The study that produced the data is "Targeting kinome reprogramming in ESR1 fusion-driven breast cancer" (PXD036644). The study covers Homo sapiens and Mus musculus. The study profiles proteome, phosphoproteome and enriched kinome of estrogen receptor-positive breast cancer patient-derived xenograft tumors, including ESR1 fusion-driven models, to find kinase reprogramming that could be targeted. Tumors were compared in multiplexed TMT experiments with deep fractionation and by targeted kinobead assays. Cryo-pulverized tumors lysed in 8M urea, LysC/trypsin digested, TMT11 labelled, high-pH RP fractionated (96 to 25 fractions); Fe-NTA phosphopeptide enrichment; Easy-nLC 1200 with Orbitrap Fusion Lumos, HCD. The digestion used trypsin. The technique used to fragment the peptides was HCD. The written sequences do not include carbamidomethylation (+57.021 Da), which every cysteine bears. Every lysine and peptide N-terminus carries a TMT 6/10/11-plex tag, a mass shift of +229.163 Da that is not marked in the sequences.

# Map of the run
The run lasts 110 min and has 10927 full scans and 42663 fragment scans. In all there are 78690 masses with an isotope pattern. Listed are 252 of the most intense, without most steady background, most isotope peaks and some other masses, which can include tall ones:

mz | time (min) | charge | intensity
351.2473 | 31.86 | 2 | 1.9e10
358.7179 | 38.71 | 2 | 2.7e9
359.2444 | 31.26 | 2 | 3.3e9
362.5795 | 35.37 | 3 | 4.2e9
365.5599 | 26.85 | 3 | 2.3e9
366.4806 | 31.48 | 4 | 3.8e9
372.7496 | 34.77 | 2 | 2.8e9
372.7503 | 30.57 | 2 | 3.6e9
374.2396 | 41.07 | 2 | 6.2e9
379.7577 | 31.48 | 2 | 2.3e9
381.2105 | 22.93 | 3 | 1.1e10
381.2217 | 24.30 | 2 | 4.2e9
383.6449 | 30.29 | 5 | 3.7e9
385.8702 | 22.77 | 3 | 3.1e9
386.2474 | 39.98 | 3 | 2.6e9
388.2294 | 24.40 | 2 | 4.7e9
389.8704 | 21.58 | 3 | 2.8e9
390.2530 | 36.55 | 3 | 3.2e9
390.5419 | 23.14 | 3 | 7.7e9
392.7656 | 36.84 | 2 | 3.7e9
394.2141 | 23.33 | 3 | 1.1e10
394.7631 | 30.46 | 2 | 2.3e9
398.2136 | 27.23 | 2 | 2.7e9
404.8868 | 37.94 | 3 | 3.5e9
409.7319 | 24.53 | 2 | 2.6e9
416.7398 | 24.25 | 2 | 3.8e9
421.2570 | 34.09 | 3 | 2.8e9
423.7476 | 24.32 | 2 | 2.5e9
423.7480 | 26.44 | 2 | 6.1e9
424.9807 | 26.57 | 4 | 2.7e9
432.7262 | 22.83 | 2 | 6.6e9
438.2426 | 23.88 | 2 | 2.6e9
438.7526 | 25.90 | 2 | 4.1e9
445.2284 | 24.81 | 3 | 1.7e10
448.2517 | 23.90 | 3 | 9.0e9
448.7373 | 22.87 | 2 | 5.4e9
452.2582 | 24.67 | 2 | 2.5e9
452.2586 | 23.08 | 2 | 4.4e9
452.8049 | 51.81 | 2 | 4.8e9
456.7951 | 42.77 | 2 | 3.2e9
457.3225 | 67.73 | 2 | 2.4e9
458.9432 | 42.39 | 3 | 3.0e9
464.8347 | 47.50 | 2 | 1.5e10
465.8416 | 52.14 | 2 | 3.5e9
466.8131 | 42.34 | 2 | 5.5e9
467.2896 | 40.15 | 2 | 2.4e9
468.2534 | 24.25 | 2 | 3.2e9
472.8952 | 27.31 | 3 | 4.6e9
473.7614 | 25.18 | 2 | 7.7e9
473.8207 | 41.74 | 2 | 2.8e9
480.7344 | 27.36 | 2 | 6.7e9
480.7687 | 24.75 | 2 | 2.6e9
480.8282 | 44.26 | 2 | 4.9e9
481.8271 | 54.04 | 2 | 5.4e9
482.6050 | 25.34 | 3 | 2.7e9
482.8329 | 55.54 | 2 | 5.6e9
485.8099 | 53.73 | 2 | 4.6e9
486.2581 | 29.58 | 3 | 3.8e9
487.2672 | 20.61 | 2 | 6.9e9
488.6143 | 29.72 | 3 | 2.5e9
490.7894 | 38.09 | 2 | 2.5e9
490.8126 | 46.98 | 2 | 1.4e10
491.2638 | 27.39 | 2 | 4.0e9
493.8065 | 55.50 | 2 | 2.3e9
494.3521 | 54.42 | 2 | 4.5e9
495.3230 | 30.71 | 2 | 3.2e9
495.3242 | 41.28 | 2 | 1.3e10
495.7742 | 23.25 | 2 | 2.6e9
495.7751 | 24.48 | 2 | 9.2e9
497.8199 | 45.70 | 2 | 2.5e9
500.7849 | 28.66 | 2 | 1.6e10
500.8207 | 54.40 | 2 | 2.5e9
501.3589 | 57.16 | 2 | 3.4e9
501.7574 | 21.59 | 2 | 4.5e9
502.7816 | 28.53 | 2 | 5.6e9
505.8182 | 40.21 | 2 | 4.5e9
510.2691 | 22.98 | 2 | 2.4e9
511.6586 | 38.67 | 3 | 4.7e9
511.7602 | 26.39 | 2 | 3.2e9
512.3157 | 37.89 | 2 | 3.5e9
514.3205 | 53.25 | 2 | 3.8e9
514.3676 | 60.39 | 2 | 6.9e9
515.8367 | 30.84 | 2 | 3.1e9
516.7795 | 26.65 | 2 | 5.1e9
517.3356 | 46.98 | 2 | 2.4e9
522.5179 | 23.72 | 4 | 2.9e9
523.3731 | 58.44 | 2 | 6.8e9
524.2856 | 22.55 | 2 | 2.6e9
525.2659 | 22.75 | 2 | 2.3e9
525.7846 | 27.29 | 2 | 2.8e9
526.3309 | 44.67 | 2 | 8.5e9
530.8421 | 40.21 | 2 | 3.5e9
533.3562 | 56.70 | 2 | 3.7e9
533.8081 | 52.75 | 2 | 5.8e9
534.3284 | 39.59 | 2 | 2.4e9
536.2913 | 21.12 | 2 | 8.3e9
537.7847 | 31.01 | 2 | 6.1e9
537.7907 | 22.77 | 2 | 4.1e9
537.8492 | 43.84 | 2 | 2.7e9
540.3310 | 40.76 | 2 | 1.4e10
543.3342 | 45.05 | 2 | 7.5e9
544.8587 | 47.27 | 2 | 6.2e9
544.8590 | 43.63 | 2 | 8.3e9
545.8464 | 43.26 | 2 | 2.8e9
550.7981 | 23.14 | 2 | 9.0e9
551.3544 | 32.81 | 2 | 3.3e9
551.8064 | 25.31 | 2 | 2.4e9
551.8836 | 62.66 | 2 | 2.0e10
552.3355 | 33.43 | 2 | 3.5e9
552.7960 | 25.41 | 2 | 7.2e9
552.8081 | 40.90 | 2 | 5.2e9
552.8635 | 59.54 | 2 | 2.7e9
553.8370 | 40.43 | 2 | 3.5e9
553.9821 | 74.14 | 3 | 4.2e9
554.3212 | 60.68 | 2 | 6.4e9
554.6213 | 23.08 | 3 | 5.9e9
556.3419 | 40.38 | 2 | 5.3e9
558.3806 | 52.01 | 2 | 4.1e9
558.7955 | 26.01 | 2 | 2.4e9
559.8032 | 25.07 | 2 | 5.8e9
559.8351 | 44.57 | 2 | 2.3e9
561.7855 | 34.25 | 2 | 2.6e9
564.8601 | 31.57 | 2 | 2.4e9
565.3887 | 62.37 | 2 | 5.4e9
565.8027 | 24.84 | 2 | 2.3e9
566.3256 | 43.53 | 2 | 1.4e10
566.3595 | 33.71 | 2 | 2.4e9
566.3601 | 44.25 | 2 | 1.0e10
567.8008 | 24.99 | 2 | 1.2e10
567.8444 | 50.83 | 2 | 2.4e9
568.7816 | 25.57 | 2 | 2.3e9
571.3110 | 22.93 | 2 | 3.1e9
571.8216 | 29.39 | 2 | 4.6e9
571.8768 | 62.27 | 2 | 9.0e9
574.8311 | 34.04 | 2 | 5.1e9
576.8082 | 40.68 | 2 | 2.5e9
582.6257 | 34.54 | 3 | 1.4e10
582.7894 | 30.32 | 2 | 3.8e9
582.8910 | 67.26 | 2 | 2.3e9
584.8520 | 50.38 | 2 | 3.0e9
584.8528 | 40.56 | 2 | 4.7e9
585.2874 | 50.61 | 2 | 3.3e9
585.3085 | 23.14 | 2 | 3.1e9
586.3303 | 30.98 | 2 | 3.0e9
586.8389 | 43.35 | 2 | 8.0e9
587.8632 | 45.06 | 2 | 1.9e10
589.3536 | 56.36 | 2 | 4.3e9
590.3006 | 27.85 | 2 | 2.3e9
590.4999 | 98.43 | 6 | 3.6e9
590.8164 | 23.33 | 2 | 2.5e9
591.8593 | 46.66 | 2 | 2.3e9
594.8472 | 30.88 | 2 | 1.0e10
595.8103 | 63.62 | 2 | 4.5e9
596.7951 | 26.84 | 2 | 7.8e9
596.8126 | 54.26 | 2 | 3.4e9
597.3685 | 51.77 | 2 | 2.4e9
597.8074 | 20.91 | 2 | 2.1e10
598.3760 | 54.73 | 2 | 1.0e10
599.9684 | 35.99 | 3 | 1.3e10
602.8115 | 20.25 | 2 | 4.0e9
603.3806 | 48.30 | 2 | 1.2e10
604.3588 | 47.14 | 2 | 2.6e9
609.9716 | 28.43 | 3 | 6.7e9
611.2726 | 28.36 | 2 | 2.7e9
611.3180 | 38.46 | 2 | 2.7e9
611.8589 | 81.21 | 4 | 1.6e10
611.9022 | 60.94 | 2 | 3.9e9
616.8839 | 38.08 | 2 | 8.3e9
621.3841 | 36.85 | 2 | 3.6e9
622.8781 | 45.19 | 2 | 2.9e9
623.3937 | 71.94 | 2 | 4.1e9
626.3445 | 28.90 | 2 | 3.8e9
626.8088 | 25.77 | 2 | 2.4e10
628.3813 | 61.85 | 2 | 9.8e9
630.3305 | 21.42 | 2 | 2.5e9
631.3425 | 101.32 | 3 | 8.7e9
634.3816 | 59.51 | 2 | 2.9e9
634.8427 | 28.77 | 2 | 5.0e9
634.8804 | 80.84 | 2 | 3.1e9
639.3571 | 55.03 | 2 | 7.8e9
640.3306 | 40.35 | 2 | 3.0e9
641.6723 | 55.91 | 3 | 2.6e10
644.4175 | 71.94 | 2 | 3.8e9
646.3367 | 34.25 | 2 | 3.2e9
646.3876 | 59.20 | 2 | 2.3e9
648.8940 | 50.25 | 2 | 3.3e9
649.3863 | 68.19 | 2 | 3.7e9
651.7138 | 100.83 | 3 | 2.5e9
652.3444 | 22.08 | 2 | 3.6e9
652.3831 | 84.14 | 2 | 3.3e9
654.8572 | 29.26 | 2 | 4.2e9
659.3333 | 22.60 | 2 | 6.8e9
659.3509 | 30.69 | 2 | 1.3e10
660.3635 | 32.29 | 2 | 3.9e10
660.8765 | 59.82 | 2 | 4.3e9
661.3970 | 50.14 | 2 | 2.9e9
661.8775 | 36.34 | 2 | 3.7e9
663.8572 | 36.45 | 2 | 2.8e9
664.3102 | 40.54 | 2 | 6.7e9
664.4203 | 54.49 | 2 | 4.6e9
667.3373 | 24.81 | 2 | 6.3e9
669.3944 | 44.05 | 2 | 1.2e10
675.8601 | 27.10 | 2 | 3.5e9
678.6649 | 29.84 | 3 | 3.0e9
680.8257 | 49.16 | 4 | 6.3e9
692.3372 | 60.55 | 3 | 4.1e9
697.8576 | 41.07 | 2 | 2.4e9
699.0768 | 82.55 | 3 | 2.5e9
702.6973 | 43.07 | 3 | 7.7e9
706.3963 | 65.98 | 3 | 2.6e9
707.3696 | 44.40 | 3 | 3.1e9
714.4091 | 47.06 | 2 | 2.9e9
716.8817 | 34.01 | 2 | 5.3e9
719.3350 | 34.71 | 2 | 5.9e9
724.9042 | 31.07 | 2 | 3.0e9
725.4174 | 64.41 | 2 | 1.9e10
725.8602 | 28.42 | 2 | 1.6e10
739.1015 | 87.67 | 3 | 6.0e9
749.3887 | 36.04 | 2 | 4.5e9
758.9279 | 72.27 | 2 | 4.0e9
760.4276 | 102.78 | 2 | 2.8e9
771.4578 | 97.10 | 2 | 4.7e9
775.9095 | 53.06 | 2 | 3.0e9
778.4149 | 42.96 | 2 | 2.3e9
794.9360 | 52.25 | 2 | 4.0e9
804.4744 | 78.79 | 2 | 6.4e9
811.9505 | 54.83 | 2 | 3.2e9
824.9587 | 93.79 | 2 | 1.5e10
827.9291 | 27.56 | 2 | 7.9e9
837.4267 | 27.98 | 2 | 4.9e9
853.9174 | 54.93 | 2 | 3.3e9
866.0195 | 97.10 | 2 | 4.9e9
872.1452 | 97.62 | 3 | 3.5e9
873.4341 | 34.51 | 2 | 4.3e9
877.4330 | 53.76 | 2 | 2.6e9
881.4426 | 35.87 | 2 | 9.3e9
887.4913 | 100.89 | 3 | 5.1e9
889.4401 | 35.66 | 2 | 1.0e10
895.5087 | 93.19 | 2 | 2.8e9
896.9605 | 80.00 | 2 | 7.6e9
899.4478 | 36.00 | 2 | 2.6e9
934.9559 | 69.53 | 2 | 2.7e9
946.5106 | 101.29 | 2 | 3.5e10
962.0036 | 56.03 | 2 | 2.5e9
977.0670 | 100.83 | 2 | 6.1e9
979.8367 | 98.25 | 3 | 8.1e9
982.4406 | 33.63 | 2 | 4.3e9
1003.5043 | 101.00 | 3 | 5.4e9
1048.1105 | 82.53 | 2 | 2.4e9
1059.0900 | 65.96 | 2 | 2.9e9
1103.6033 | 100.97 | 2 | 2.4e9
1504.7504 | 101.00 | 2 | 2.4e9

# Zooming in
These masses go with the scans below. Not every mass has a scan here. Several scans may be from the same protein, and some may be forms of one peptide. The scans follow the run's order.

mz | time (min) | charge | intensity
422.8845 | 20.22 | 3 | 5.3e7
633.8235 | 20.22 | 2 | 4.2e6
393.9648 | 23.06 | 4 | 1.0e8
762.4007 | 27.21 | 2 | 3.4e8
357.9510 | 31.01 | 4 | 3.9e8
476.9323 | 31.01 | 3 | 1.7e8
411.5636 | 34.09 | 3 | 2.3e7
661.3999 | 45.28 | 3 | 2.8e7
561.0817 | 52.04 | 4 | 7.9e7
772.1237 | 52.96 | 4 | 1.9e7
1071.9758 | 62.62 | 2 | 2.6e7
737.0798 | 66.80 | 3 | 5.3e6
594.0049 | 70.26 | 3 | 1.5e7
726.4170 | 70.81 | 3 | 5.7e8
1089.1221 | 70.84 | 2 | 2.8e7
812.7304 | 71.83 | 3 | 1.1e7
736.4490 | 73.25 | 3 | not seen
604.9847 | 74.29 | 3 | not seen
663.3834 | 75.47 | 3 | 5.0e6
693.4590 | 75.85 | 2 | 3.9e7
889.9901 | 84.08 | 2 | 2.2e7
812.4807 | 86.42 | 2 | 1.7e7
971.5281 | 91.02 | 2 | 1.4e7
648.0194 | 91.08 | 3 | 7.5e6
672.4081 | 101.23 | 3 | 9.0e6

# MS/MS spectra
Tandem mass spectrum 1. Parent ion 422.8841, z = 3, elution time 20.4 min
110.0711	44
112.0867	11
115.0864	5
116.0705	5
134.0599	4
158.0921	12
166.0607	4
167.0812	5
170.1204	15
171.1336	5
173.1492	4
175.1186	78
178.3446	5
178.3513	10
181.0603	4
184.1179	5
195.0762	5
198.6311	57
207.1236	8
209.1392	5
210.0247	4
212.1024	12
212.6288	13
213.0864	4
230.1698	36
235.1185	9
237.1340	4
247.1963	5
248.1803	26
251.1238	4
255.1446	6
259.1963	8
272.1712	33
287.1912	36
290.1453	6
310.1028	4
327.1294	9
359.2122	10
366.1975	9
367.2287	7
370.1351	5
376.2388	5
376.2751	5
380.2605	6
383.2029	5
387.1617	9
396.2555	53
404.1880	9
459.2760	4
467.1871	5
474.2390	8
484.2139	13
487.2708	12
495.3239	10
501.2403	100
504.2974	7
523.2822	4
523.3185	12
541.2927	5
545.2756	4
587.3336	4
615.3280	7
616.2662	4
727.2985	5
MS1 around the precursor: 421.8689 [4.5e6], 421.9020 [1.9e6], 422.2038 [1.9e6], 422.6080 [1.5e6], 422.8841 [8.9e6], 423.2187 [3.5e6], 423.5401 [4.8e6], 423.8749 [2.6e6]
Possible peptides:
1) GHVQDPNDR - near certain, 99%
Source protein: N-alpha-acetyltransferase 25, NatB auxiliary subunit (NAA25, Q14CX7)
Peak annotations: y4 (501.2403), y1 (175.1186), a2 (396.2555), immonium H (110.0711), whole tag (230.1698), b1 (287.1912), b2²⁺ (212.6288), y4-NH3 (484.2139), int(PN) (212.1024), y1-NH3 (158.0921), b3 (523.3185), immonium R-NH3 (112.0867), a3 (495.3239), int(DPN) (327.1294), y3-NH3 (387.1617), y3 (404.1880), a1 (259.1963), y2 (290.1453), y6-NH3 (727.2985), int(HV-CO) (209.1392), int(DP) (213.0864), int(HV) (237.1340), y5 (616.2662), y4²⁺ (251.1238)

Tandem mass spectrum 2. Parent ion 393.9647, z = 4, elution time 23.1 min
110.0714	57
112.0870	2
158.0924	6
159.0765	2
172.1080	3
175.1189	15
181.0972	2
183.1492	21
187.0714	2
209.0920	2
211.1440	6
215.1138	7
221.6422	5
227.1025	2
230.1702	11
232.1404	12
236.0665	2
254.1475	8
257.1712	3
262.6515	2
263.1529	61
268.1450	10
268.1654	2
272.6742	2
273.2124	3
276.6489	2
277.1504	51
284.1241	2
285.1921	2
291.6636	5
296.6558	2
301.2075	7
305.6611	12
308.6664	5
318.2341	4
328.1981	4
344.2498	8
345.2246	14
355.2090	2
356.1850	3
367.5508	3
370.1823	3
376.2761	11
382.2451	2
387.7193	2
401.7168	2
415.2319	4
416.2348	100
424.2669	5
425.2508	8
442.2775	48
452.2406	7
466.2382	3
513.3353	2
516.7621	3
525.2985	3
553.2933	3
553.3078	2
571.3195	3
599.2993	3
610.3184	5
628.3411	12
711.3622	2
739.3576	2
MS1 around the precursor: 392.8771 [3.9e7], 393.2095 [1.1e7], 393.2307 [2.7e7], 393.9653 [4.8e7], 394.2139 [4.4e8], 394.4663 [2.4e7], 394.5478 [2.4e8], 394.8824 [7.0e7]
Possible peptides:
1) AGMPGSSGLGSPLGR - likely, 75%
Peak annotations: y4 (442.2775), y1 (175.1189), y3 (345.2246), y2 (232.1404), whole tag (230.1702), y4-NH3 (425.2508), b1 (301.2075), y2-NH3 (215.1138), y1-NH3 (158.0924), y4²⁺ (221.6422), y4-H2O (424.2669), y3-NH3 (328.1981), a1 (273.2124), int(PLG) (268.1654), immonium R-NH3 (112.0870)

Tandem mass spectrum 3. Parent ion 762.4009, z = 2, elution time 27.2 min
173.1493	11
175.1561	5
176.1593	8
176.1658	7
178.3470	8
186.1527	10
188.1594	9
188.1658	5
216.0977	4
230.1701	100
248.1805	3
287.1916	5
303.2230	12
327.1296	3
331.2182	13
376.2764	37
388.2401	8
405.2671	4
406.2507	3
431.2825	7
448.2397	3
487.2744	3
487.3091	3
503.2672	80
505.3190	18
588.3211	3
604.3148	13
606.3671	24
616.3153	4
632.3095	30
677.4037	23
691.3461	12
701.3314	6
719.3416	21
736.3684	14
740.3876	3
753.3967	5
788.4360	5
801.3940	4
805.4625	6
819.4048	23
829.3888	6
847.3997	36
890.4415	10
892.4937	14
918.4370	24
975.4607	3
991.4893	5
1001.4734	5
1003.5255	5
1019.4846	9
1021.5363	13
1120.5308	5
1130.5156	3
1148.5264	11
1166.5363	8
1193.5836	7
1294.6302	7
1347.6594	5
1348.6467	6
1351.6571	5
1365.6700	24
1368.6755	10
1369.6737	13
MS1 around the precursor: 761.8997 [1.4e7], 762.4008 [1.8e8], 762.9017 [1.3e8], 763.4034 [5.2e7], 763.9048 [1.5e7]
Possible peptides:
1) TGDESQATEK - near certain, 99%
Source protein: Afamin (Afm, O89020, Mus musculus)
Peak annotations: whole tag (230.1701), b3 (503.2672), y1 (376.2764), b6 (847.3997), b4 (632.3095), b7 (918.4370), y3 (606.3671), y4 (677.4037), a6 (819.4048), b5 (719.3416), y2 (505.3190), y6 (892.4937), b1 (331.2182), a4 (604.3148), y7 (1021.5363), a1 (303.2230), a5 (691.3461), b9 (1148.5264), a7 (890.4415), b8 (1019.4846), b2 (388.2401), y9 (1193.5836), b5-H2O (701.3314), y5 (805.4625), b6-H2O (829.3888), b8-H2O (1001.4734), precursor-H2O²⁺ (753.3967), a8 (991.4893), a9 (1120.5308), y5-NH3 (788.4360), y7-H2O (1003.5255), int(SQ) (216.0977), b9-H2O (1130.5156), y2-H2O (487.3091)

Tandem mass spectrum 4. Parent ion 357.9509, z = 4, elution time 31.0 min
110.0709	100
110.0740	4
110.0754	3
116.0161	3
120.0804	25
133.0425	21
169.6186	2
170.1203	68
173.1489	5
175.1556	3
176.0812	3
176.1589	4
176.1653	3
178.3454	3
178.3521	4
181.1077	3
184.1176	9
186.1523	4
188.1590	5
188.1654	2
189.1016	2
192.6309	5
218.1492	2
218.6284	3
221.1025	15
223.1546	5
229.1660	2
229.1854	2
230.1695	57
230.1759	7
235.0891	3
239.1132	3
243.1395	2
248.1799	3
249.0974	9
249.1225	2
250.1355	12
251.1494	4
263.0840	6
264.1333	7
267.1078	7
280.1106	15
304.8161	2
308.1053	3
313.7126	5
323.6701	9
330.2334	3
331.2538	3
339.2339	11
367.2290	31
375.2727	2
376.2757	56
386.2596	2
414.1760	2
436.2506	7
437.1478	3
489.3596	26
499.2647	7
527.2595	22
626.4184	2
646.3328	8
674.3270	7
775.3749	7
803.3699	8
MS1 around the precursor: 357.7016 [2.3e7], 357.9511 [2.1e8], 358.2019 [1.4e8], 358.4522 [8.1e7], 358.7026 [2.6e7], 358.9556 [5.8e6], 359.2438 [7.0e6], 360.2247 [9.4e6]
Possible peptides:
1) HCFEHLK - near certain, 99%
Source protein: Afamin (Afm, O89020, Mus musculus)
Peak annotations: immonium H (110.0709), whole tag (230.1695), y1 (376.2757), b1 (367.2290), y2 (489.3596), immonium F (120.0804), b2 (527.2595), immonium C(cam) (133.0425), int(CF-CO) (280.1106), a1 (339.2339), int(EH-H2O) (249.0974), b1²⁺ (184.1176), a3 (646.3328), b4 (803.3699), b2²⁺ (264.1333), b3 (674.3270), int(EH) (267.1078), a2 (499.2647), a4 (775.3749), int(HL-CO) (223.1546), y3²⁺ (313.7126), int(HL) (251.1494), int(CF) (308.1053), int(CFE) (437.1478), int(EH-CO) (239.1132), y3 (626.4184), int(FEH) (414.1760)

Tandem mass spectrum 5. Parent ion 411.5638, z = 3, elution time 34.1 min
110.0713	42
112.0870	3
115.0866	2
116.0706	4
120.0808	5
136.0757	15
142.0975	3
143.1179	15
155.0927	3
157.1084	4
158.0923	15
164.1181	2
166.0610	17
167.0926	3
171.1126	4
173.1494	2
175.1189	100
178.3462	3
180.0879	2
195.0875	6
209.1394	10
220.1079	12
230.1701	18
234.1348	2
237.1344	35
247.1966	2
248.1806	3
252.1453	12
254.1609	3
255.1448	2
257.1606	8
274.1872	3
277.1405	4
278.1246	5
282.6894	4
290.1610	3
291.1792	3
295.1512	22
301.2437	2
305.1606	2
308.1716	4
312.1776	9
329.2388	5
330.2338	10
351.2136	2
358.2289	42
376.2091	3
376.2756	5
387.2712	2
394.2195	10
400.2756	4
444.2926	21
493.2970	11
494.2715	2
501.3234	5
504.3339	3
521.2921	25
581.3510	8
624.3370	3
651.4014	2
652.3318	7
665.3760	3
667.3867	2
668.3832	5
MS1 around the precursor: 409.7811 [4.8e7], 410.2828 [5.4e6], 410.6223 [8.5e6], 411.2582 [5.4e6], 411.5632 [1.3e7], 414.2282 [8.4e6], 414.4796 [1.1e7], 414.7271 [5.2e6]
Possible peptides:
1) QYMHGIVR - near certain, 99%
Source protein: Rap guanine nucleotide exchange factor 6 (RAPGEF6, Q8TEU7)
Peak annotations: y1 (175.1189), b1 (358.2289), immonium H (110.0713), b2 (521.2921), y4 (444.2926), whole tag (230.1701), immonium Y (136.0757), int(GI-CO) (143.1179), y1-NH3 (158.0923), a2 (493.2970), a1 (330.2338), y2-NH3 (257.1606), y5 (581.3510), b3 (652.3318), int(HG) (195.0875), int(HGI) (308.1716), y1-H2O (157.1084), int(GI) (171.1126), int(HG-CO) (167.0926), y5²⁺ (291.1792), y2 (274.1872), immonium R-NH3 (112.0870), a3 (624.3370), y3 (387.2712)

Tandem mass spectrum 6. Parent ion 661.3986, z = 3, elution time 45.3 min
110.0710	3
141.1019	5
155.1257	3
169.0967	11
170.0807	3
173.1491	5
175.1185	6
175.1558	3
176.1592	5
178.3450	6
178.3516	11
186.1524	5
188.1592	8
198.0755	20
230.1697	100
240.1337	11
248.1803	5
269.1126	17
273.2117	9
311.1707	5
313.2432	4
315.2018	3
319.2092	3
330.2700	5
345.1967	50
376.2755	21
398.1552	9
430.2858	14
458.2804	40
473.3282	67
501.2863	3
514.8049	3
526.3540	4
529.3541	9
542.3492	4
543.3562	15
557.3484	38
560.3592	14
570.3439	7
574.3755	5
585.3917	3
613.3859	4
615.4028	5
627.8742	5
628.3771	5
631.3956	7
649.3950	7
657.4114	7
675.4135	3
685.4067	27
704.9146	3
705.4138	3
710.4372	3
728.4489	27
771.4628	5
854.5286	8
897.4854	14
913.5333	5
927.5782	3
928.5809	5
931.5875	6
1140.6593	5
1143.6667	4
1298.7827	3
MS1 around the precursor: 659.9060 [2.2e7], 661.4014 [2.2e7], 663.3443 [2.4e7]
Possible peptides:
1) DLVQPDKPASPK - near certain, 99%
Source protein: Zinc finger CCCH domain-containing protein 14 (ZC3H14, Q6PJT7)
Peak annotations: whole tag (230.1697), y2 (473.3282), b1 (345.1967), b2 (458.2804), b3 (557.3484), b4 (685.4067), y5 (728.4489), y1 (376.2755), y6²⁺ (543.3562), a2 (430.2858), y3 (560.3592), b6 (897.4854), int(PA) (169.0967), a3 (529.3541), y8²⁺ (649.3950), int(PDK) (570.3439), a4 (657.4114), y4 (631.3956), int(PA-CO) (141.1019), b7²⁺ 13C (628.3771), b7²⁺ (627.8742), int(KPA) (526.3540), y4-H2O (613.3859), y3-H2O (542.3492), y9-NH3²⁺ 13C (705.4138), y9-NH3²⁺ (704.9146), y5-H2O (710.4372)

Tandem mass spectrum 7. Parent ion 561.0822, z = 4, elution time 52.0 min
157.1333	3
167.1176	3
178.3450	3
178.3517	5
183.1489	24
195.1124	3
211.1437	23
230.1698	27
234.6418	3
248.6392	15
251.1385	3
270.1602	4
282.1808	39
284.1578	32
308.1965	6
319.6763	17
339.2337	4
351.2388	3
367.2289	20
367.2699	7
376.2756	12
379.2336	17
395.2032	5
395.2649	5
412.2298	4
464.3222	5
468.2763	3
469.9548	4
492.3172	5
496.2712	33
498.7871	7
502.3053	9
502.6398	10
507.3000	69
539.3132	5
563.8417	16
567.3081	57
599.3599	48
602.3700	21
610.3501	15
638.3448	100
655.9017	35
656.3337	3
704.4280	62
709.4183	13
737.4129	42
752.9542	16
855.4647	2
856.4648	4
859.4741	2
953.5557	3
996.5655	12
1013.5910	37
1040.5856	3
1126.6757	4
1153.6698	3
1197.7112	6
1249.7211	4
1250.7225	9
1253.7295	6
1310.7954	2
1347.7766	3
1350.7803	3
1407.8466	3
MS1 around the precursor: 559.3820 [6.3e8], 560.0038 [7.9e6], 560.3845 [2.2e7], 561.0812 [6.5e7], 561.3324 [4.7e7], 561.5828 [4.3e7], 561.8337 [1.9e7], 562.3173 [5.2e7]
Possible peptides:
1) HEAAVPPLAIPSARPEK - near certain, 99%
Source protein: Zinc finger CCCH domain-containing protein 14 (ZC3H14, Q6PJT7)
Peak annotations: b4 (638.3448), y7²⁺ (507.3000), y11²⁺ (704.4280), b3 (567.3081), y9²⁺ (599.3599), b5 (737.4129), int(PLA) (282.1808), y7 (1013.5910), y10²⁺ (655.9017), b2 (496.2712), b3²⁺ (284.1578), whole tag (230.1698), int(PL-CO) (183.1489), int(PL) (211.1437), y3 (602.3700), b1 (367.2289), int(PPLA) (379.2336), b4²⁺ (319.6763), y12²⁺ (752.9542), y8²⁺ (563.8417), b2²⁺ (248.6392), a4 (610.3501), a5 (709.4183), y7-NH3 (996.5655), y1 (376.2756), y12³⁺ 13C (502.6398), y12³⁺ (502.3053), y7-NH3²⁺ (498.7871), int(PPL) (308.1965), y9 (1197.7112), int(PPLAI) (492.3172), a3 (539.3132), int(PLAI) (395.2649), y8 (1126.6757), int(PSAR) (412.2298), y11³⁺ (469.9548), a1 (339.2337), int(PP-CO) (167.1176), a2 (468.2763), int(PP) (195.1124), y11 (1407.8466), y10 (1310.7954)

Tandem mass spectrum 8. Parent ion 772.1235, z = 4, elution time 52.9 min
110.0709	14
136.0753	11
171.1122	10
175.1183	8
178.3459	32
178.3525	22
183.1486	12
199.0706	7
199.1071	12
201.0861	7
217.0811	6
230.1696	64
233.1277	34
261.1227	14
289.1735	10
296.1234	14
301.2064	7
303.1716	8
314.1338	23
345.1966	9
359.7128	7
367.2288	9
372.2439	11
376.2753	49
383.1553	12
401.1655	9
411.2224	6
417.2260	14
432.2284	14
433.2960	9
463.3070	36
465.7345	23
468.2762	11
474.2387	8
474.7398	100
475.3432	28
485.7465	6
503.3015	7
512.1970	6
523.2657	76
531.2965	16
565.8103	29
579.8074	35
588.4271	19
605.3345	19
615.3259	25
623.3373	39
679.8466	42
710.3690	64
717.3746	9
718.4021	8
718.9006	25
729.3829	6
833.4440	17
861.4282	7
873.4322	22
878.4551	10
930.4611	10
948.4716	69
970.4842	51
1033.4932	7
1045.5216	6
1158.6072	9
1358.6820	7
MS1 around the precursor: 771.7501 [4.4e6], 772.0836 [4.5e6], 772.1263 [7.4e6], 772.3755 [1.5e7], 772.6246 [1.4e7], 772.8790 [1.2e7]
Possible peptides:
1) HTHLDDPIAEVEPTDSEPYSCSK - near certain, 99%
Source protein: Rap guanine nucleotide exchange factor 6 (RAPGEF6, Q8TEU7)
Peak annotations: b6²⁺ (474.7398), b7²⁺ (523.2657), b6 (948.4716), whole tag (230.1696), y4 (710.3690), y6 (970.4842), y1 (376.2753), b10²⁺ (679.8466), y3 (623.3373), y2 (463.3070), b8²⁺ (579.8074), int(PY-CO) (233.1277), b9²⁺ (615.3259), b6-H2O²⁺ (465.7345), int(PTD) (314.1338), y5 (873.4322), b3 (605.3345), b5 (833.4440), int(PY) (261.1227), immonium H (110.0709), int(PTD-H2O) (296.1234), b5²⁺ (417.2260), int(PT) (199.1071), immonium Y (136.0753), b2 (468.2762), int(PT-CO) (171.1122), b6-H2O (930.4611), b1 (367.2288), int(PTDS) (401.1655), b8 (1158.6072), b3²⁺ (303.1716), b4²⁺ (359.7128), b10 (1358.6820), int(TD-H2O) (199.0706), int(AE) (201.0861), b11²⁺ (729.3829), int(PIAE) (411.2224), int(TD) (217.0811), b7 (1045.5216), y6²⁺ (485.7465)
Apparently also in the isolation window: DSVWGSGGGQQSVNHLVK [z=3] - b2 (432.2284), y2 (475.3432), b3 (531.2965), y3 (588.4271), b4 (717.3746), b6 (861.4282)

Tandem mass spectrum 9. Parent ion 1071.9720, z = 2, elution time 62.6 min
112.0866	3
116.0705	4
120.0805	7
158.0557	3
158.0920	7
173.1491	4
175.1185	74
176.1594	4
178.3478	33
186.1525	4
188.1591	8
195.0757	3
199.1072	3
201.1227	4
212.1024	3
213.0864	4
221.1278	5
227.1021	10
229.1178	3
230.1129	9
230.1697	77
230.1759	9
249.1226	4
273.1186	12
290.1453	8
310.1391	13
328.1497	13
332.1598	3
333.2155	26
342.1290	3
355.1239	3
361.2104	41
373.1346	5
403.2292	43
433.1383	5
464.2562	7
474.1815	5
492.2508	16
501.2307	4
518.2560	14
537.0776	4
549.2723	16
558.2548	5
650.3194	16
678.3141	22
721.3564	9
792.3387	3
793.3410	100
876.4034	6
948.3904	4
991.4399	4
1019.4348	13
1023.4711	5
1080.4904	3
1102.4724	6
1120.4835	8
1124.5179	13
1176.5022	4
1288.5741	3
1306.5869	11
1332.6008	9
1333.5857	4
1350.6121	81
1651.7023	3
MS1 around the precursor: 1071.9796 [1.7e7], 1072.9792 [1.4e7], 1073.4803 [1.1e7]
Possible peptides:
1) MMGEDPETFTQEDIDR - near certain, 99%
Source protein: Small ribosomal subunit protein uS9m (MRPS9, P82933)
Peak annotations: b5 (793.3410), y11 (1350.6121), whole tag (230.1697), y1 (175.1185), y3 (403.2292), b1 (361.2104), a1 (333.2155), b4 (678.3141), b2 (492.2508), a4 (650.3194), b3 (549.2723), y4 (518.2560), y9 (1124.5179), int(PET) (328.1497), b7 (1019.4348), int(PET-H2O) (310.1391), y2-NH3 (273.1186), int(PE) (227.1021), int(TQ) (230.1129), y11-H2O (1332.6008), b8 (1120.4835), y2 (290.1453), y1-NH3 (158.0920), immonium F (120.0805), a2 (464.2562), y7 (876.4034), b8-H2O (1102.4724), int(QED) (373.1346), y8 (1023.4711), int(MGED) (433.1383), int(TQED) (474.1815), int(TF-CO) (221.1278), int(DP) (213.0864), int(TF) (249.1226), y11-NH3 (1333.5857), int(DI-CO) (201.1227), y4-NH3 (501.2307), a7 (991.4399), int(TQ-H2O) (212.1024), int(DI) (229.1178), int(EDP) (342.1290), int(PE-CO) (199.1072), y14 (1651.7023), immonium R-NH3 (112.0866), int(QED-H2O) (355.1239)

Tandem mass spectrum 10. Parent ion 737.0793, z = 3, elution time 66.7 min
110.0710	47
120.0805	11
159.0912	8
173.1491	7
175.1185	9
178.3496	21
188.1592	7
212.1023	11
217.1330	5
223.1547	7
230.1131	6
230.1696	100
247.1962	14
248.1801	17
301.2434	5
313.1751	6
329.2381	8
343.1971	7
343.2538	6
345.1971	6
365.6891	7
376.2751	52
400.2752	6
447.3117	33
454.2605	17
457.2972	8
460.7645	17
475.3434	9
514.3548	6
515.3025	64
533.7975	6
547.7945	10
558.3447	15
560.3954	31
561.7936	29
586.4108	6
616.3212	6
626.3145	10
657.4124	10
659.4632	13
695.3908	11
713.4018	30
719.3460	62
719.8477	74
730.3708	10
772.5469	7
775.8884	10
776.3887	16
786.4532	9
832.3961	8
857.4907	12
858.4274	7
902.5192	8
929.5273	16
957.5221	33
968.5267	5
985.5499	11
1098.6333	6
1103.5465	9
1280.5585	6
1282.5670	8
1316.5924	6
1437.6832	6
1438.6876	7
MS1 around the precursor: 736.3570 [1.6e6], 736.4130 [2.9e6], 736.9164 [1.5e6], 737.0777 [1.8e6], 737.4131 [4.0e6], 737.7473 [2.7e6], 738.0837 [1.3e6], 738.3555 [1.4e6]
Possible peptides:
1) W[+31.9898]KDSDEADLVLAK - very likely, 90%
Source protein: Chromobox protein homolog 3 (CBX3, Q13185)
Peak annotations: whole tag (230.1696), b8²⁺ 13C (719.8477), b8²⁺ (719.3460), y1 (376.2751), y2 (447.3117), y3 (560.3954), b5²⁺ (561.7936), b3²⁺ (460.7645), b9²⁺ 13C (776.3887), y4 (659.4632), b6²⁺ (626.3145), b9²⁺ (775.8884), immonium W (159.0912), b3-H2O (902.5192), y5 (772.5469), b8 13C (1438.6876), b8 (1437.6832)

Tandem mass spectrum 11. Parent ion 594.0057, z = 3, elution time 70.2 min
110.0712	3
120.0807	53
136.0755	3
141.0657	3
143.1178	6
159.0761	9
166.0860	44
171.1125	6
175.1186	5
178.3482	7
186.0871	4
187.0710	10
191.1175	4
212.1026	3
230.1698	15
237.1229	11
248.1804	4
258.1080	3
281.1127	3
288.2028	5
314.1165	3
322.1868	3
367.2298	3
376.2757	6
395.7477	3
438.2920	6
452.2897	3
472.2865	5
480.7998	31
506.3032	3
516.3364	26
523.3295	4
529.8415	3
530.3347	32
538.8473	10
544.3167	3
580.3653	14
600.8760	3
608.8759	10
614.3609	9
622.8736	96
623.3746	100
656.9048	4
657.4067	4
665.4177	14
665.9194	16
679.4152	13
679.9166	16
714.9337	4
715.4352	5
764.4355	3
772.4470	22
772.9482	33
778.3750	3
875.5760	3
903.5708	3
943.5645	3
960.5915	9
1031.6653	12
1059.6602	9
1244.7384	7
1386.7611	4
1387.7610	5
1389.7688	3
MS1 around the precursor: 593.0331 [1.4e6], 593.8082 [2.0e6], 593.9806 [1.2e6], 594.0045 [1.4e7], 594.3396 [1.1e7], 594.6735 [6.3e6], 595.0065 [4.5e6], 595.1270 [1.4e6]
Possible peptides:
1) HRPIGIGVQGLADAF - near certain, 99%
Source protein: Ribonucleoside-diphosphate reductase large subunit (RRM1, P23921)
Peak annotations: b10²⁺ 13C (623.3746), b10²⁺ (622.8736), immonium F (120.0807), y1 (166.0860), b13²⁺ 13C (772.9482), b8²⁺ (530.3347), b7²⁺ (480.7998), b13²⁺ (772.4470), b11²⁺ 13C (679.9166), whole tag (230.1698), b11²⁺ (679.4152), a8 (1031.6653), y2 (237.1229), int(AD) (187.0710), int(AD-CO) (159.0761), b10-NH3²⁺ (614.3609), b7 (960.5915), b8 (1059.6602), b10 (1244.7384), int(IG-CO) (143.1178), int(IG) (171.1125), b12²⁺ 13C (715.4352), b7-NH3²⁺ (472.2865), b2 (523.3295), int(QG) (186.0871), b12²⁺ (714.9337), b2-NH3 (506.3032), a6 (875.5760), b5²⁺ (395.7477), b7-NH3 (943.5645), b1 (367.2298), b6²⁺ (452.2897), int(ADA) (258.1080), immonium H (110.0712), b6 (903.5708)

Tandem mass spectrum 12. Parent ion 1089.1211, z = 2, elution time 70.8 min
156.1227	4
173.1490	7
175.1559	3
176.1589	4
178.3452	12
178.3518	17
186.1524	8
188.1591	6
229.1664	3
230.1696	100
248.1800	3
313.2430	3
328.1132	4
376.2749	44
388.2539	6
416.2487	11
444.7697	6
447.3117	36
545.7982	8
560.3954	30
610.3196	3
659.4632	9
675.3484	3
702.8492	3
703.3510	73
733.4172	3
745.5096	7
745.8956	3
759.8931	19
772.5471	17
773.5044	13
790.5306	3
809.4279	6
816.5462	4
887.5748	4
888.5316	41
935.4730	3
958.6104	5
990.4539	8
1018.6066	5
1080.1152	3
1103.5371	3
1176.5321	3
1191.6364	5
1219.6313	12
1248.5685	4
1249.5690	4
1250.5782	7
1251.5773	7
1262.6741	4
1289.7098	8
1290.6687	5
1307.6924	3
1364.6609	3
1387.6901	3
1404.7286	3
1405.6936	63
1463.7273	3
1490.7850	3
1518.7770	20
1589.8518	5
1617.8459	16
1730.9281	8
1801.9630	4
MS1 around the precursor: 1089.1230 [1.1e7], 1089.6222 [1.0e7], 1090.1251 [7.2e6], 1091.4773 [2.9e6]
Against scan 10, this peptide measures about 31.99 Da lighter. Recurring here: scan 10's y1, y2, y3, y4 and y5. Shifted by that mass, divided by the ion's charge: scan 10's b6²⁺ to 610.3196, b8 to 1405.6936, b8²⁺ to 703.3510, b9²⁺ to 759.8931.
Possible peptides:
1) WKDSDEADLVLAK - near certain, 99%
Source protein: Chromobox protein homolog 3 (CBX3, Q13185)
Peak annotations: whole tag (230.1696), b8²⁺ (703.3510), b8 (1405.6936), y1 (376.2749), b3 (888.5316), y2 (447.3117), y3 (560.3954), b9 (1518.7770), b9²⁺ (759.8931), y5 (772.5471), b10 (1617.8459), b2 (773.5044), b6 (1219.6313), b1 (416.2487), y4 (659.4632), b11 (1730.9281), y10 (1289.7098), a2 (745.5096), b10²⁺ (809.4279), a1 (388.2539), y7 (958.6104), a6 (1191.6364), a10 (1589.8518), b7 (1290.6687), y6 (887.5748), a7 (1262.6741), b12 (1801.9630), b8-H2O (1387.6901), a9 (1490.7850), y11 (1404.7286), int(KDSD) (675.3484), b6²⁺ (610.3196), precursor-H2O²⁺ (1080.1152)

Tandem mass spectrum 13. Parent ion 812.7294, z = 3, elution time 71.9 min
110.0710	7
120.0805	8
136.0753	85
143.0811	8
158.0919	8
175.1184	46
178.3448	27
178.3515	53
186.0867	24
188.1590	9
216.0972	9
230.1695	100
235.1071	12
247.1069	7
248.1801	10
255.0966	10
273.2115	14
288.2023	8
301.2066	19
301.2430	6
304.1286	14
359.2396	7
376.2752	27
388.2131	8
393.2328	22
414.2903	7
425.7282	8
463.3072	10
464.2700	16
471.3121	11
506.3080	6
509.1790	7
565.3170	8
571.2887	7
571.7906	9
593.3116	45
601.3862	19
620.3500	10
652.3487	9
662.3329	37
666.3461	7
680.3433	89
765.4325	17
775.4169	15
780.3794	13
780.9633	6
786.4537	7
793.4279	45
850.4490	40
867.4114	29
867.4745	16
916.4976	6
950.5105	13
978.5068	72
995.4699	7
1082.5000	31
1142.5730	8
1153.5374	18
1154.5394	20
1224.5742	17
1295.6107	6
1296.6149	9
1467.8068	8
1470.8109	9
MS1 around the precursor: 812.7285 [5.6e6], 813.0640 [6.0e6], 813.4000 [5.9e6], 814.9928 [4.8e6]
Possible peptides:
1) YAESLGQYAAASQSCNFALR - near certain, 99%
Source protein: N-alpha-acetyltransferase 25, NatB auxiliary subunit (NAA25, Q14CX7)
Peak annotations: whole tag (230.1695), b4 (680.3433), immonium Y (136.0753), b7 (978.5068), y1 (175.1184), b3 (593.3116), b5 (793.4279), b6 (850.4490), b4-H2O (662.3329), y9 (1082.5000), y7 (867.4114), int(GQ) (186.0867), b1 (393.2328), y10 13C (1154.5394), y10 (1153.5374), y11 (1224.5742), a5 (765.4325), b2 (464.2700), b5-H2O (775.4169), a7 (950.5105), y6 (780.3794), int(YA) (235.1071), y5 (620.3500), int(SQ) (216.0972), y12 13C (1296.6149), a4 (652.3487), a3 (565.3170), y2 (288.2023), immonium F (120.0805), int(AA) (143.0811), y1-NH3 (158.0919), y3 (359.2396), y8 (995.4699), int(SCNF) (509.1790), y4 (506.3080), y12 (1295.6107)

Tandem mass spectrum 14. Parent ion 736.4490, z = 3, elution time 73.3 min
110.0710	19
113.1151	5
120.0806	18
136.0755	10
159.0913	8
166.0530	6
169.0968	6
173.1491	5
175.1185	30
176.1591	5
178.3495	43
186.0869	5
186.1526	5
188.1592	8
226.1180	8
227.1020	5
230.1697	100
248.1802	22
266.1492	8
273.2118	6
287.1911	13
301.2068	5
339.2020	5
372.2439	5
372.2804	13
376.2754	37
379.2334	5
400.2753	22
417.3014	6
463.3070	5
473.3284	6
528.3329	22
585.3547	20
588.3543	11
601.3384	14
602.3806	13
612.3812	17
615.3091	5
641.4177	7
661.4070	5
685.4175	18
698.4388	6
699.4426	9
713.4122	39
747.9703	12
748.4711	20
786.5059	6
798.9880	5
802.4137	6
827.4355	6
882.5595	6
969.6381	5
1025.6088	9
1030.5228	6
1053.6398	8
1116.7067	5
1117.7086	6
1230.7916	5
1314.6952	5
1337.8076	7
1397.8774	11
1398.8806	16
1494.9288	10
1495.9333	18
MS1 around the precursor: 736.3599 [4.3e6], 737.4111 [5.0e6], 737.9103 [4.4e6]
Possible peptides:
1) GLQGQPPALFKPQLVR - near certain, 99%
Source protein: AP-5 complex subunit beta-1 (AP5B1, Q2VPB7)
Peak annotations: whole tag (230.1697), b5 (713.4122), y1 (175.1185), b2 (400.2753), b3 (528.3329), y11²⁺ 13C (748.4711), b4 (585.3547), a5 (685.4175), y11 13C (1495.9333), immonium F (120.0806), y5 (612.3812), y10 13C (1398.8806), b1 (287.1911), a2 (372.2804), int(FKP) (602.3806), y11²⁺ (747.9703), y10 (1397.8774), y11 (1494.9288), y10²⁺ (699.4426), int(PPA) (266.1492), y7 13C (1117.7086), int(PALFK) (786.5059), y7 (1116.7067), int(PQL) (339.2020), int(PPAL) (379.2334), y6 (969.6381)

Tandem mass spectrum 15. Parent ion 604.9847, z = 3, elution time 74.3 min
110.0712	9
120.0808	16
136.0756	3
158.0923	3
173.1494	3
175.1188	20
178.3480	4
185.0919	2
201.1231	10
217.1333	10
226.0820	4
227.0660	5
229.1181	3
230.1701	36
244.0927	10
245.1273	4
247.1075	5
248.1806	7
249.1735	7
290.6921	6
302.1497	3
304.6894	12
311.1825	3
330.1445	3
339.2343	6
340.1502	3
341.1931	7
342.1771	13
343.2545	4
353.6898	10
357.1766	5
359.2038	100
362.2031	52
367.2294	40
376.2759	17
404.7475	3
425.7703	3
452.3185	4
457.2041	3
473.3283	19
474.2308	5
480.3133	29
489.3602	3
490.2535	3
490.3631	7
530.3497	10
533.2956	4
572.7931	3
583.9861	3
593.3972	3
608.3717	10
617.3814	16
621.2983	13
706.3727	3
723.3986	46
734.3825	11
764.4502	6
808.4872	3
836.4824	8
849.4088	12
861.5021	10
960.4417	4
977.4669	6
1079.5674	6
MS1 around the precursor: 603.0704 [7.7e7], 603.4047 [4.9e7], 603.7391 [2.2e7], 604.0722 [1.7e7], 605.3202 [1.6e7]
Possible peptides:
1) HLQDLQDIFDPSR - toss-up, 60%
2) HLQDLQDLFDPSR - toss-up, 40%
Mass alone cannot separate the I and L versions.
Source protein: Rap guanine nucleotide exchange factor 6 (RAPGEF6, Q8TEU7)
Peak annotations under the best match: y3 (359.2038), b4²⁺ (362.2031), b4 (723.3986), b1 (367.2294), whole tag (230.1701), b2 (480.3133), y1 (175.1188), immonium F (120.0808), y5 (621.2983), y3-NH3 (342.1771), b3²⁺ (304.6894), y7 (849.4088), y6 (734.3825), int(QD) (244.0927), b4-NH3²⁺ (353.6898), int(DL-CO) (201.1231), b3 (608.3717), immonium H (110.0712), b5 (836.4824), y3-H2O (341.1931), a1 (339.2343), b7 (1079.5674), y8 (977.4669), int(LQD) (357.1766), y4 (474.2308), y8-NH3 (960.4417), y2-NH3 (245.1273), a2 (452.3185), int(DL) (229.1181), y1-NH3 (158.0923), y4-NH3 (457.2041), y5-H2O²⁺ (302.1497), a5 (808.4872), b4-NH3 (706.3727), int(PS) (185.0919)

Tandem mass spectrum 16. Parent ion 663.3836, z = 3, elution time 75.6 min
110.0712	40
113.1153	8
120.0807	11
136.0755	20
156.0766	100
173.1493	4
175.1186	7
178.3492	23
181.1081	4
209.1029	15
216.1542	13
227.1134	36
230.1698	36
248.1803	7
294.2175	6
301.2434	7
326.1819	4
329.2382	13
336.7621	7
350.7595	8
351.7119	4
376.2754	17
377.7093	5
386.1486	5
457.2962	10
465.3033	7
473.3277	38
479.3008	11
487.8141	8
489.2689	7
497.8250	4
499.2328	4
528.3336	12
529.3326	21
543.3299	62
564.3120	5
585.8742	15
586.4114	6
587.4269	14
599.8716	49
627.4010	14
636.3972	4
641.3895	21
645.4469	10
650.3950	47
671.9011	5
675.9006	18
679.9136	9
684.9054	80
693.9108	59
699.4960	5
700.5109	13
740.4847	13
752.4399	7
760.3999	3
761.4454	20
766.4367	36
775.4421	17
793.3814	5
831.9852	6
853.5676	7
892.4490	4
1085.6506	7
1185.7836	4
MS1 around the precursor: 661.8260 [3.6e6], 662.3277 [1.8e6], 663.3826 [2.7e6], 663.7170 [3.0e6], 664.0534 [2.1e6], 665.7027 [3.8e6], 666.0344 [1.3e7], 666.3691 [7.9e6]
Possible peptides:
1) KLPCQITSYLVAH - near certain, 99%
Source protein: Phosphatidylserine lipase ABHD16A (ABHD16A, O95870)
Peak annotations: y1 (156.0766), b8-H2O²⁺ (684.9054), b5²⁺ (543.3299), b8²⁺ (693.9108), b6²⁺ (599.8716), b7²⁺ (650.3950), immonium H (110.0712), y2 (227.1134), b9-H2O²⁺ (766.4367), whole tag (230.1698), b7-H2O²⁺ (641.3895), immonium Y (136.0755), b9²⁺ (775.4421), y2-H2O (209.1029), b1 (587.4269), b2 (700.5109), b4²⁺ (479.3008), b2²⁺ (350.7595), b5 (1085.6506), b10²⁺ (831.9852), b1²⁺ (294.2175), int(PCQ) (386.1486), y3 (326.1819), int(LPCQ) (499.2328)

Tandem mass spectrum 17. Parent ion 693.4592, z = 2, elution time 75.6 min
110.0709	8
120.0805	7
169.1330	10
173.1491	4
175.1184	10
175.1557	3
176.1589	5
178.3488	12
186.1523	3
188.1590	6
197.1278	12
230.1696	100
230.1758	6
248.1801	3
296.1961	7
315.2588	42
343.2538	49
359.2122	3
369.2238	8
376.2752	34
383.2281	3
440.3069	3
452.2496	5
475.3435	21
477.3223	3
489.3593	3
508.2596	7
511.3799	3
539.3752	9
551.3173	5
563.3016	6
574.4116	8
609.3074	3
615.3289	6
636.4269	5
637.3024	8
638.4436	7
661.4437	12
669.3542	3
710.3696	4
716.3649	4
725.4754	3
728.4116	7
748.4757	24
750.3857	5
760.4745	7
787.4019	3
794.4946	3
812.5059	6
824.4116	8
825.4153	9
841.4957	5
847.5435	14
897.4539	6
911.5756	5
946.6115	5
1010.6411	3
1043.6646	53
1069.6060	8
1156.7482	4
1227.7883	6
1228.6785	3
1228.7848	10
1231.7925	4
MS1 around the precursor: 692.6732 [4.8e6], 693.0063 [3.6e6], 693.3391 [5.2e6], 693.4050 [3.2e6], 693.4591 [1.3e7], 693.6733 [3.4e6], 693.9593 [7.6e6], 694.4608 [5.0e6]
Possible peptides:
1) LPVVSSVVK - near certain, 99%
Source protein: Zinc finger CCCH domain-containing protein 14 (ZC3H14, Q6PJT7)
Peak annotations: whole tag (230.1696), y8 (1043.6646), b1 (343.2538), a1 (315.2588), y1 (376.2752), y5 (748.4757), y2 (475.3435), y6 (847.5435), int(PV) (197.1278), y4 (661.4437), int(PV-CO) (169.1330), b3 (539.3752), y3 (574.4116), b4 (638.4436), int(PVV) (296.1961), b6 (812.5059), y7 (946.6115), b7 (911.5756), a3 (511.3799), int(PVVS) (383.2281), b2 (440.3069), b5 (725.4754), b8 (1010.6411), b6-H2O (794.4946)

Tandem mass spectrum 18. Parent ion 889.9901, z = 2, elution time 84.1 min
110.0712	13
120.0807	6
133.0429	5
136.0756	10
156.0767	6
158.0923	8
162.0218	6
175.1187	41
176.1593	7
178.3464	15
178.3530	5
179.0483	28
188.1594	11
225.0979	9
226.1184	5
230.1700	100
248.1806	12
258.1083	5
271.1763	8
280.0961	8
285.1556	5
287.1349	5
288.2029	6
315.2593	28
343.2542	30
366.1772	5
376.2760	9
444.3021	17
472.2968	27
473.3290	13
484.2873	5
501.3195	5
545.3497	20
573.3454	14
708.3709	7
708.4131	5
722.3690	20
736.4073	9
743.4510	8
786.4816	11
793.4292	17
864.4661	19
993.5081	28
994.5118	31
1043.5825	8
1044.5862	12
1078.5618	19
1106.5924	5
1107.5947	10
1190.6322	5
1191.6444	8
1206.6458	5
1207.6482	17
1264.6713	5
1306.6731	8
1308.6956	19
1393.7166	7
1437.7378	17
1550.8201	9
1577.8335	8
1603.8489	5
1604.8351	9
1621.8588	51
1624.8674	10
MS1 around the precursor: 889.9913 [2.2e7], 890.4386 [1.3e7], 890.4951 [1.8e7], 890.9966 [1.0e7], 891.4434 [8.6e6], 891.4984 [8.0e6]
Possible peptides:
1) LETYGAELTANVLR - near certain, 99%
Source protein: Apoptosis-associated speck-like protein containing a CARD (PYCARD, Q9ULZ3)
Peak annotations: whole tag (230.1700), y1 (175.1187), b7 13C (994.5118), b1 (343.2542), b7 (993.5081), a1 (315.2593), b2 (472.2968), a3 (545.3497), b6 (864.4661), b5 (793.4292), a2 (444.3021), b9 (1207.6482), b3 (573.3454), y7 (786.4816), immonium Y (136.0756), b4 (736.4073), y2-NH3 (271.1763), y10 (1043.5825), y1-NH3 (158.0923), y2 (288.2029), int(GAE) (258.1083), y4-NH3 (484.2873), y11 (1206.6458), a4 (708.4131), int(TAN) (287.1349), int(ANV) (285.1556), b8 (1106.5924), y4 (501.3195)

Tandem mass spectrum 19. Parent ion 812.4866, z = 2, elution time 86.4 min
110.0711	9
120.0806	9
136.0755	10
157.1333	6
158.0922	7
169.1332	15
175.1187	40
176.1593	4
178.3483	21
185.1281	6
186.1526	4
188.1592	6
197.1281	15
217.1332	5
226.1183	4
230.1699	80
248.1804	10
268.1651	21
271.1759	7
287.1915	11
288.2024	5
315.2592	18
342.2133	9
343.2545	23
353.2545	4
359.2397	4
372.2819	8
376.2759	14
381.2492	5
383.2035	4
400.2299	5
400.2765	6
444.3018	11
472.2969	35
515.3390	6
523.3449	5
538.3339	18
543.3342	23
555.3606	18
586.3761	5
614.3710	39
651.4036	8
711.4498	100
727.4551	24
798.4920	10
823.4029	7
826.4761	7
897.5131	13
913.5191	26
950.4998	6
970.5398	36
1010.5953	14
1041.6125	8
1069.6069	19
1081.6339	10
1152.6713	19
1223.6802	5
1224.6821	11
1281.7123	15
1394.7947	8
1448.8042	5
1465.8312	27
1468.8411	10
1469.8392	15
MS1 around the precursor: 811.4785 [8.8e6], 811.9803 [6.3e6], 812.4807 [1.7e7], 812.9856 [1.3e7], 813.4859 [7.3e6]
Possible peptides:
1) LEAALADGVPVALR - near certain, 99%
Source protein: AP-5 complex subunit beta-1 (AP5B1, Q2VPB7)
Peak annotations: y7 (711.4498), whole tag (230.1699), y1 (175.1187), b4 (614.3710), b8 (970.5398), b2 (472.2969), b7 (913.5191), b5 (727.4551), b3 (543.3342), b1 (343.2545), int(PVA) (268.1651), b9 (1069.6069), y12 (1152.6713), y5-NH3 (538.3339), a1 (315.2592), y5 (555.3606), y13 (1281.7123), int(VP) (197.1281), int(VP-CO) (169.1332), y10 (1010.5953), y9 (897.5131), a2 (444.3018), b6 (798.4920), y11 (1081.6339), y3-NH3 (342.2133), a9 (1041.6125), y2-NH3 (271.1759), y1-NH3 (158.0922), y8 (826.4761), a3 (515.3390), int(AL) (185.1281), int(AL-CO) (157.1333), int(PVAL) (381.2492), a4 (586.3761), y2 (288.2024), y3 (359.2397)

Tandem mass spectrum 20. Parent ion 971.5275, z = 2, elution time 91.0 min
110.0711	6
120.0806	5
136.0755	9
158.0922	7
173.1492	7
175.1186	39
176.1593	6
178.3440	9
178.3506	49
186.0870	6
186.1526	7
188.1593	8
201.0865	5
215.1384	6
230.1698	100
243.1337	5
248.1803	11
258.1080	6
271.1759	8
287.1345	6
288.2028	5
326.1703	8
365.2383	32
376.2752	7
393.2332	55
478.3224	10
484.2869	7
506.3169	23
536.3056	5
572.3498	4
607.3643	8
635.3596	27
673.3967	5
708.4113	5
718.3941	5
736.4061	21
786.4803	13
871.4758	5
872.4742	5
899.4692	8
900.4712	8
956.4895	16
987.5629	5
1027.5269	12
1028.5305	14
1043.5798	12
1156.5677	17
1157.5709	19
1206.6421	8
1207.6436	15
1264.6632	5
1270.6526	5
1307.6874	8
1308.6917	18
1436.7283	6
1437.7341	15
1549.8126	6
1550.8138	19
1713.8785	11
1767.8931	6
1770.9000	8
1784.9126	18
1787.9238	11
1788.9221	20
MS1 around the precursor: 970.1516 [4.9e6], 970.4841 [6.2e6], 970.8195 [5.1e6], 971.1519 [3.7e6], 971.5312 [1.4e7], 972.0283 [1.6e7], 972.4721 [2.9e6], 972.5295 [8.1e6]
Relative to scan 18, this peptide measures about 163.07 Da heavier. The peaks in common include scan 18's y1, y2, y7, y10 and y11. Moved by the same mass: scan 18's b1 to 506.3169 (b2 here), b2 to 635.3596 (b3 here), b3 to 736.4061 (b4 here), b4 to 899.4692 (b5 here), b5 to 956.4895 (b6 here).
Possible peptides:
1) YLETYGAELTANVLR - near certain, 99%
Source protein: Apoptosis-associated speck-like protein containing a CARD (PYCARD, Q9ULZ3)
Peak annotations: whole tag (230.1698), b1 (393.2332), y1 (175.1186), a1 (365.2383), b3 (635.3596), b2 (506.3169), b4 (736.4061), b8 13C (1157.5709), b8 (1156.5677), b6 (956.4895), b7 13C (1028.5305), y7 (786.4803), y10 (1043.5798), b7 (1027.5269), a2 (478.3224), immonium Y (136.0755), b5 13C (900.4712), y11 (1206.6421), b5 (899.4692), y2-NH3 (271.1759), a3 (607.3643), y12 (1307.6874), y4-NH3 (484.2869), y1-NH3 (158.0922), int(GAE) (258.1080), int(TAN) (287.1345), int(LT) (215.1384), y13 (1436.7283), y14 (1549.8126), int(AN) (186.0870), y6 (673.3967), b4-H2O (718.3941), a5 13C (872.4742), a4 (708.4113), int(LE) (243.1337), y2 (288.2028), int(AE) (201.0865), a5 (871.4758), y5 (572.3498)

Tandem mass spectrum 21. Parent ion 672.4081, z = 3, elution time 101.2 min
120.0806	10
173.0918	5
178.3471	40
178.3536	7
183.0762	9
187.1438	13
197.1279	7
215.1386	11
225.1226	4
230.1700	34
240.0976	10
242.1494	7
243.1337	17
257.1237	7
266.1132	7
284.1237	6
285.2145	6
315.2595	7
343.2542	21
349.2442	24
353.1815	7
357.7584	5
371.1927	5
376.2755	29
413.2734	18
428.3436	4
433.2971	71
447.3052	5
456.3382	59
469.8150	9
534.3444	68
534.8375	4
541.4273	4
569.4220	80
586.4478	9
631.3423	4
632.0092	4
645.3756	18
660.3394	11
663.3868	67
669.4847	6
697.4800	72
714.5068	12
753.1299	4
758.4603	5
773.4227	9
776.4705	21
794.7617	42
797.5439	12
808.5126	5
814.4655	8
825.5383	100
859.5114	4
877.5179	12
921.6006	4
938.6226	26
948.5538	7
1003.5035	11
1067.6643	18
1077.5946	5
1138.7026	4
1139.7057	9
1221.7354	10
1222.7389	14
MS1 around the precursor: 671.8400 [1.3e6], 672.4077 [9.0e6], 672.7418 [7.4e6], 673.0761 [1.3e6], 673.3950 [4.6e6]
Possible peptides:
1) LLLQQLEATLETGK - near certain, 99%
Source protein: N-alpha-acetyltransferase 25, NatB auxiliary subunit (NAA25, Q14CX7)
Peak annotations: b5 (825.5383), b3 (569.4220), b4 (697.4800), y2 (433.2971), y3 (534.3444), y4 (663.3868), b2 (456.3382), whole tag (230.1700), y1 (376.2755), b6 (938.6226), y5 (776.4705), b1 (343.2542), b7 (1067.6643), y4-H2O (645.3756), int(LE) (243.1337), b9-H2O 13C (1222.7389), int(TL-CO) (187.1438), y6 (877.5179), a5 (797.5439), int(TL) (215.1386), b9-H2O (1221.7354), int(TL-H2O) (197.1279), int(QQ) (257.1237), y7 (948.5538), int(QLE-H2O) (353.1815), a1 (315.2595), int(LQ) (242.1494), a4 (669.4847), int(QLE) (371.1927), y5-H2O (758.4603), int(AT) (173.0918), y8 (1077.5946), b5-NH3 (808.5126), y6-H2O (859.5114), int(LE-H2O) (225.1226), b8 (1138.7026), a3 (541.4273), b6-NH3 (921.6006), a2 (428.3436)

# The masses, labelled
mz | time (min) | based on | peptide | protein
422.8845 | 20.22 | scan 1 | GHVQDPNDR | NAA25
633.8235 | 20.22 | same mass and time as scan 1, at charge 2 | GHVQDPNDR | NAA25
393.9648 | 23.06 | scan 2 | AGMPGSSGLGSPLGR (uncertain) | -
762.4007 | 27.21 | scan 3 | TGDESQATEK | Afm
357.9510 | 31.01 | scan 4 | HCFEHLK | Afm
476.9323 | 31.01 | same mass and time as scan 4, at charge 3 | HCFEHLK | Afm
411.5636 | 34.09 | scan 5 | QYMHGIVR | RAPGEF6
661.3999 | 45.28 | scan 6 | DLVQPDKPASPK | ZC3H14
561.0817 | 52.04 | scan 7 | HEAAVPPLAIPSARPEK | ZC3H14
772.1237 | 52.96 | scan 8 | HTHLDDPIAEVEPTDSEPYSCSK | RAPGEF6
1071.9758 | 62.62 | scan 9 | MMGEDPETFTQEDIDR | MRPS9
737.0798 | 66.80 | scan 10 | W[+31.9898]KDSDEADLVLAK | CBX3
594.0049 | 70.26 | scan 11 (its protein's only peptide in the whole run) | HRPIGIGVQGLADAF | RRM1 (rests on one peptide)
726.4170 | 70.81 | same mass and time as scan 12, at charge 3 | WKDSDEADLVLAK | CBX3
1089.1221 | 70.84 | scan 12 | WKDSDEADLVLAK | CBX3
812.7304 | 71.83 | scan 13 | YAESLGQYAAASQSCNFALR | NAA25
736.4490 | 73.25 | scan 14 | GLQGQPPALFKPQLVR | AP5B1
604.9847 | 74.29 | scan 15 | HLQDLQDIFDPSR (I or L uncertain) | RAPGEF6
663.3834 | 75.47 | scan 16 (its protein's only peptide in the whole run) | KLPCQITSYLVAH | ABHD16A (rests on one peptide)
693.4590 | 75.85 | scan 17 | LPVVSSVVK | ZC3H14
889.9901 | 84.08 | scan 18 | LETYGAELTANVLR | PYCARD
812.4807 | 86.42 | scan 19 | LEAALADGVPVALR | AP5B1
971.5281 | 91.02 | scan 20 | YLETYGAELTANVLR | PYCARD
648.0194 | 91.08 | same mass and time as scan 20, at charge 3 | YLETYGAELTANVLR | PYCARD
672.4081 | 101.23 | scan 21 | LLLQQLEATLETGK | NAA25

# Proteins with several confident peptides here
- Scans 1, 13 and 21: 3 peptides of N-alpha-acetyltransferase 25, NatB auxiliary subunit (NAA25, Q14CX7). These scans cover residues 5-13, 549-568 and 729-742 of its 972 residues.
- Scans 3 and 4: 2 peptides of Afamin (Afm, O89020, Mus musculus). These scans cover residues 508-514 and 597-606 of its 608 residues.
- Scans 5, 8 and 15: 3 peptides of Rap guanine nucleotide exchange factor 6 (RAPGEF6, Q8TEU7). These scans cover residues 353-360, 979-991 and 1393-1415 of its 1601 residues.
- Scans 6, 7 and 17: 3 peptides of Zinc finger CCCH domain-containing protein 14 (ZC3H14, Q6PJT7). These scans cover residues 110-126, 296-304 and 506-517 of its 736 residues.
- Scans 14 and 19: 2 peptides of AP-5 complex subunit beta-1 (AP5B1, Q2VPB7). These scans cover residues 299-314 and 844-857 of its 878 residues.
- Scans 18 and 20: 2 peptides of Apoptosis-associated speck-like protein containing a CARD (PYCARD, Q9ULZ3). These scans cover residues 60-74 of its 195 residues.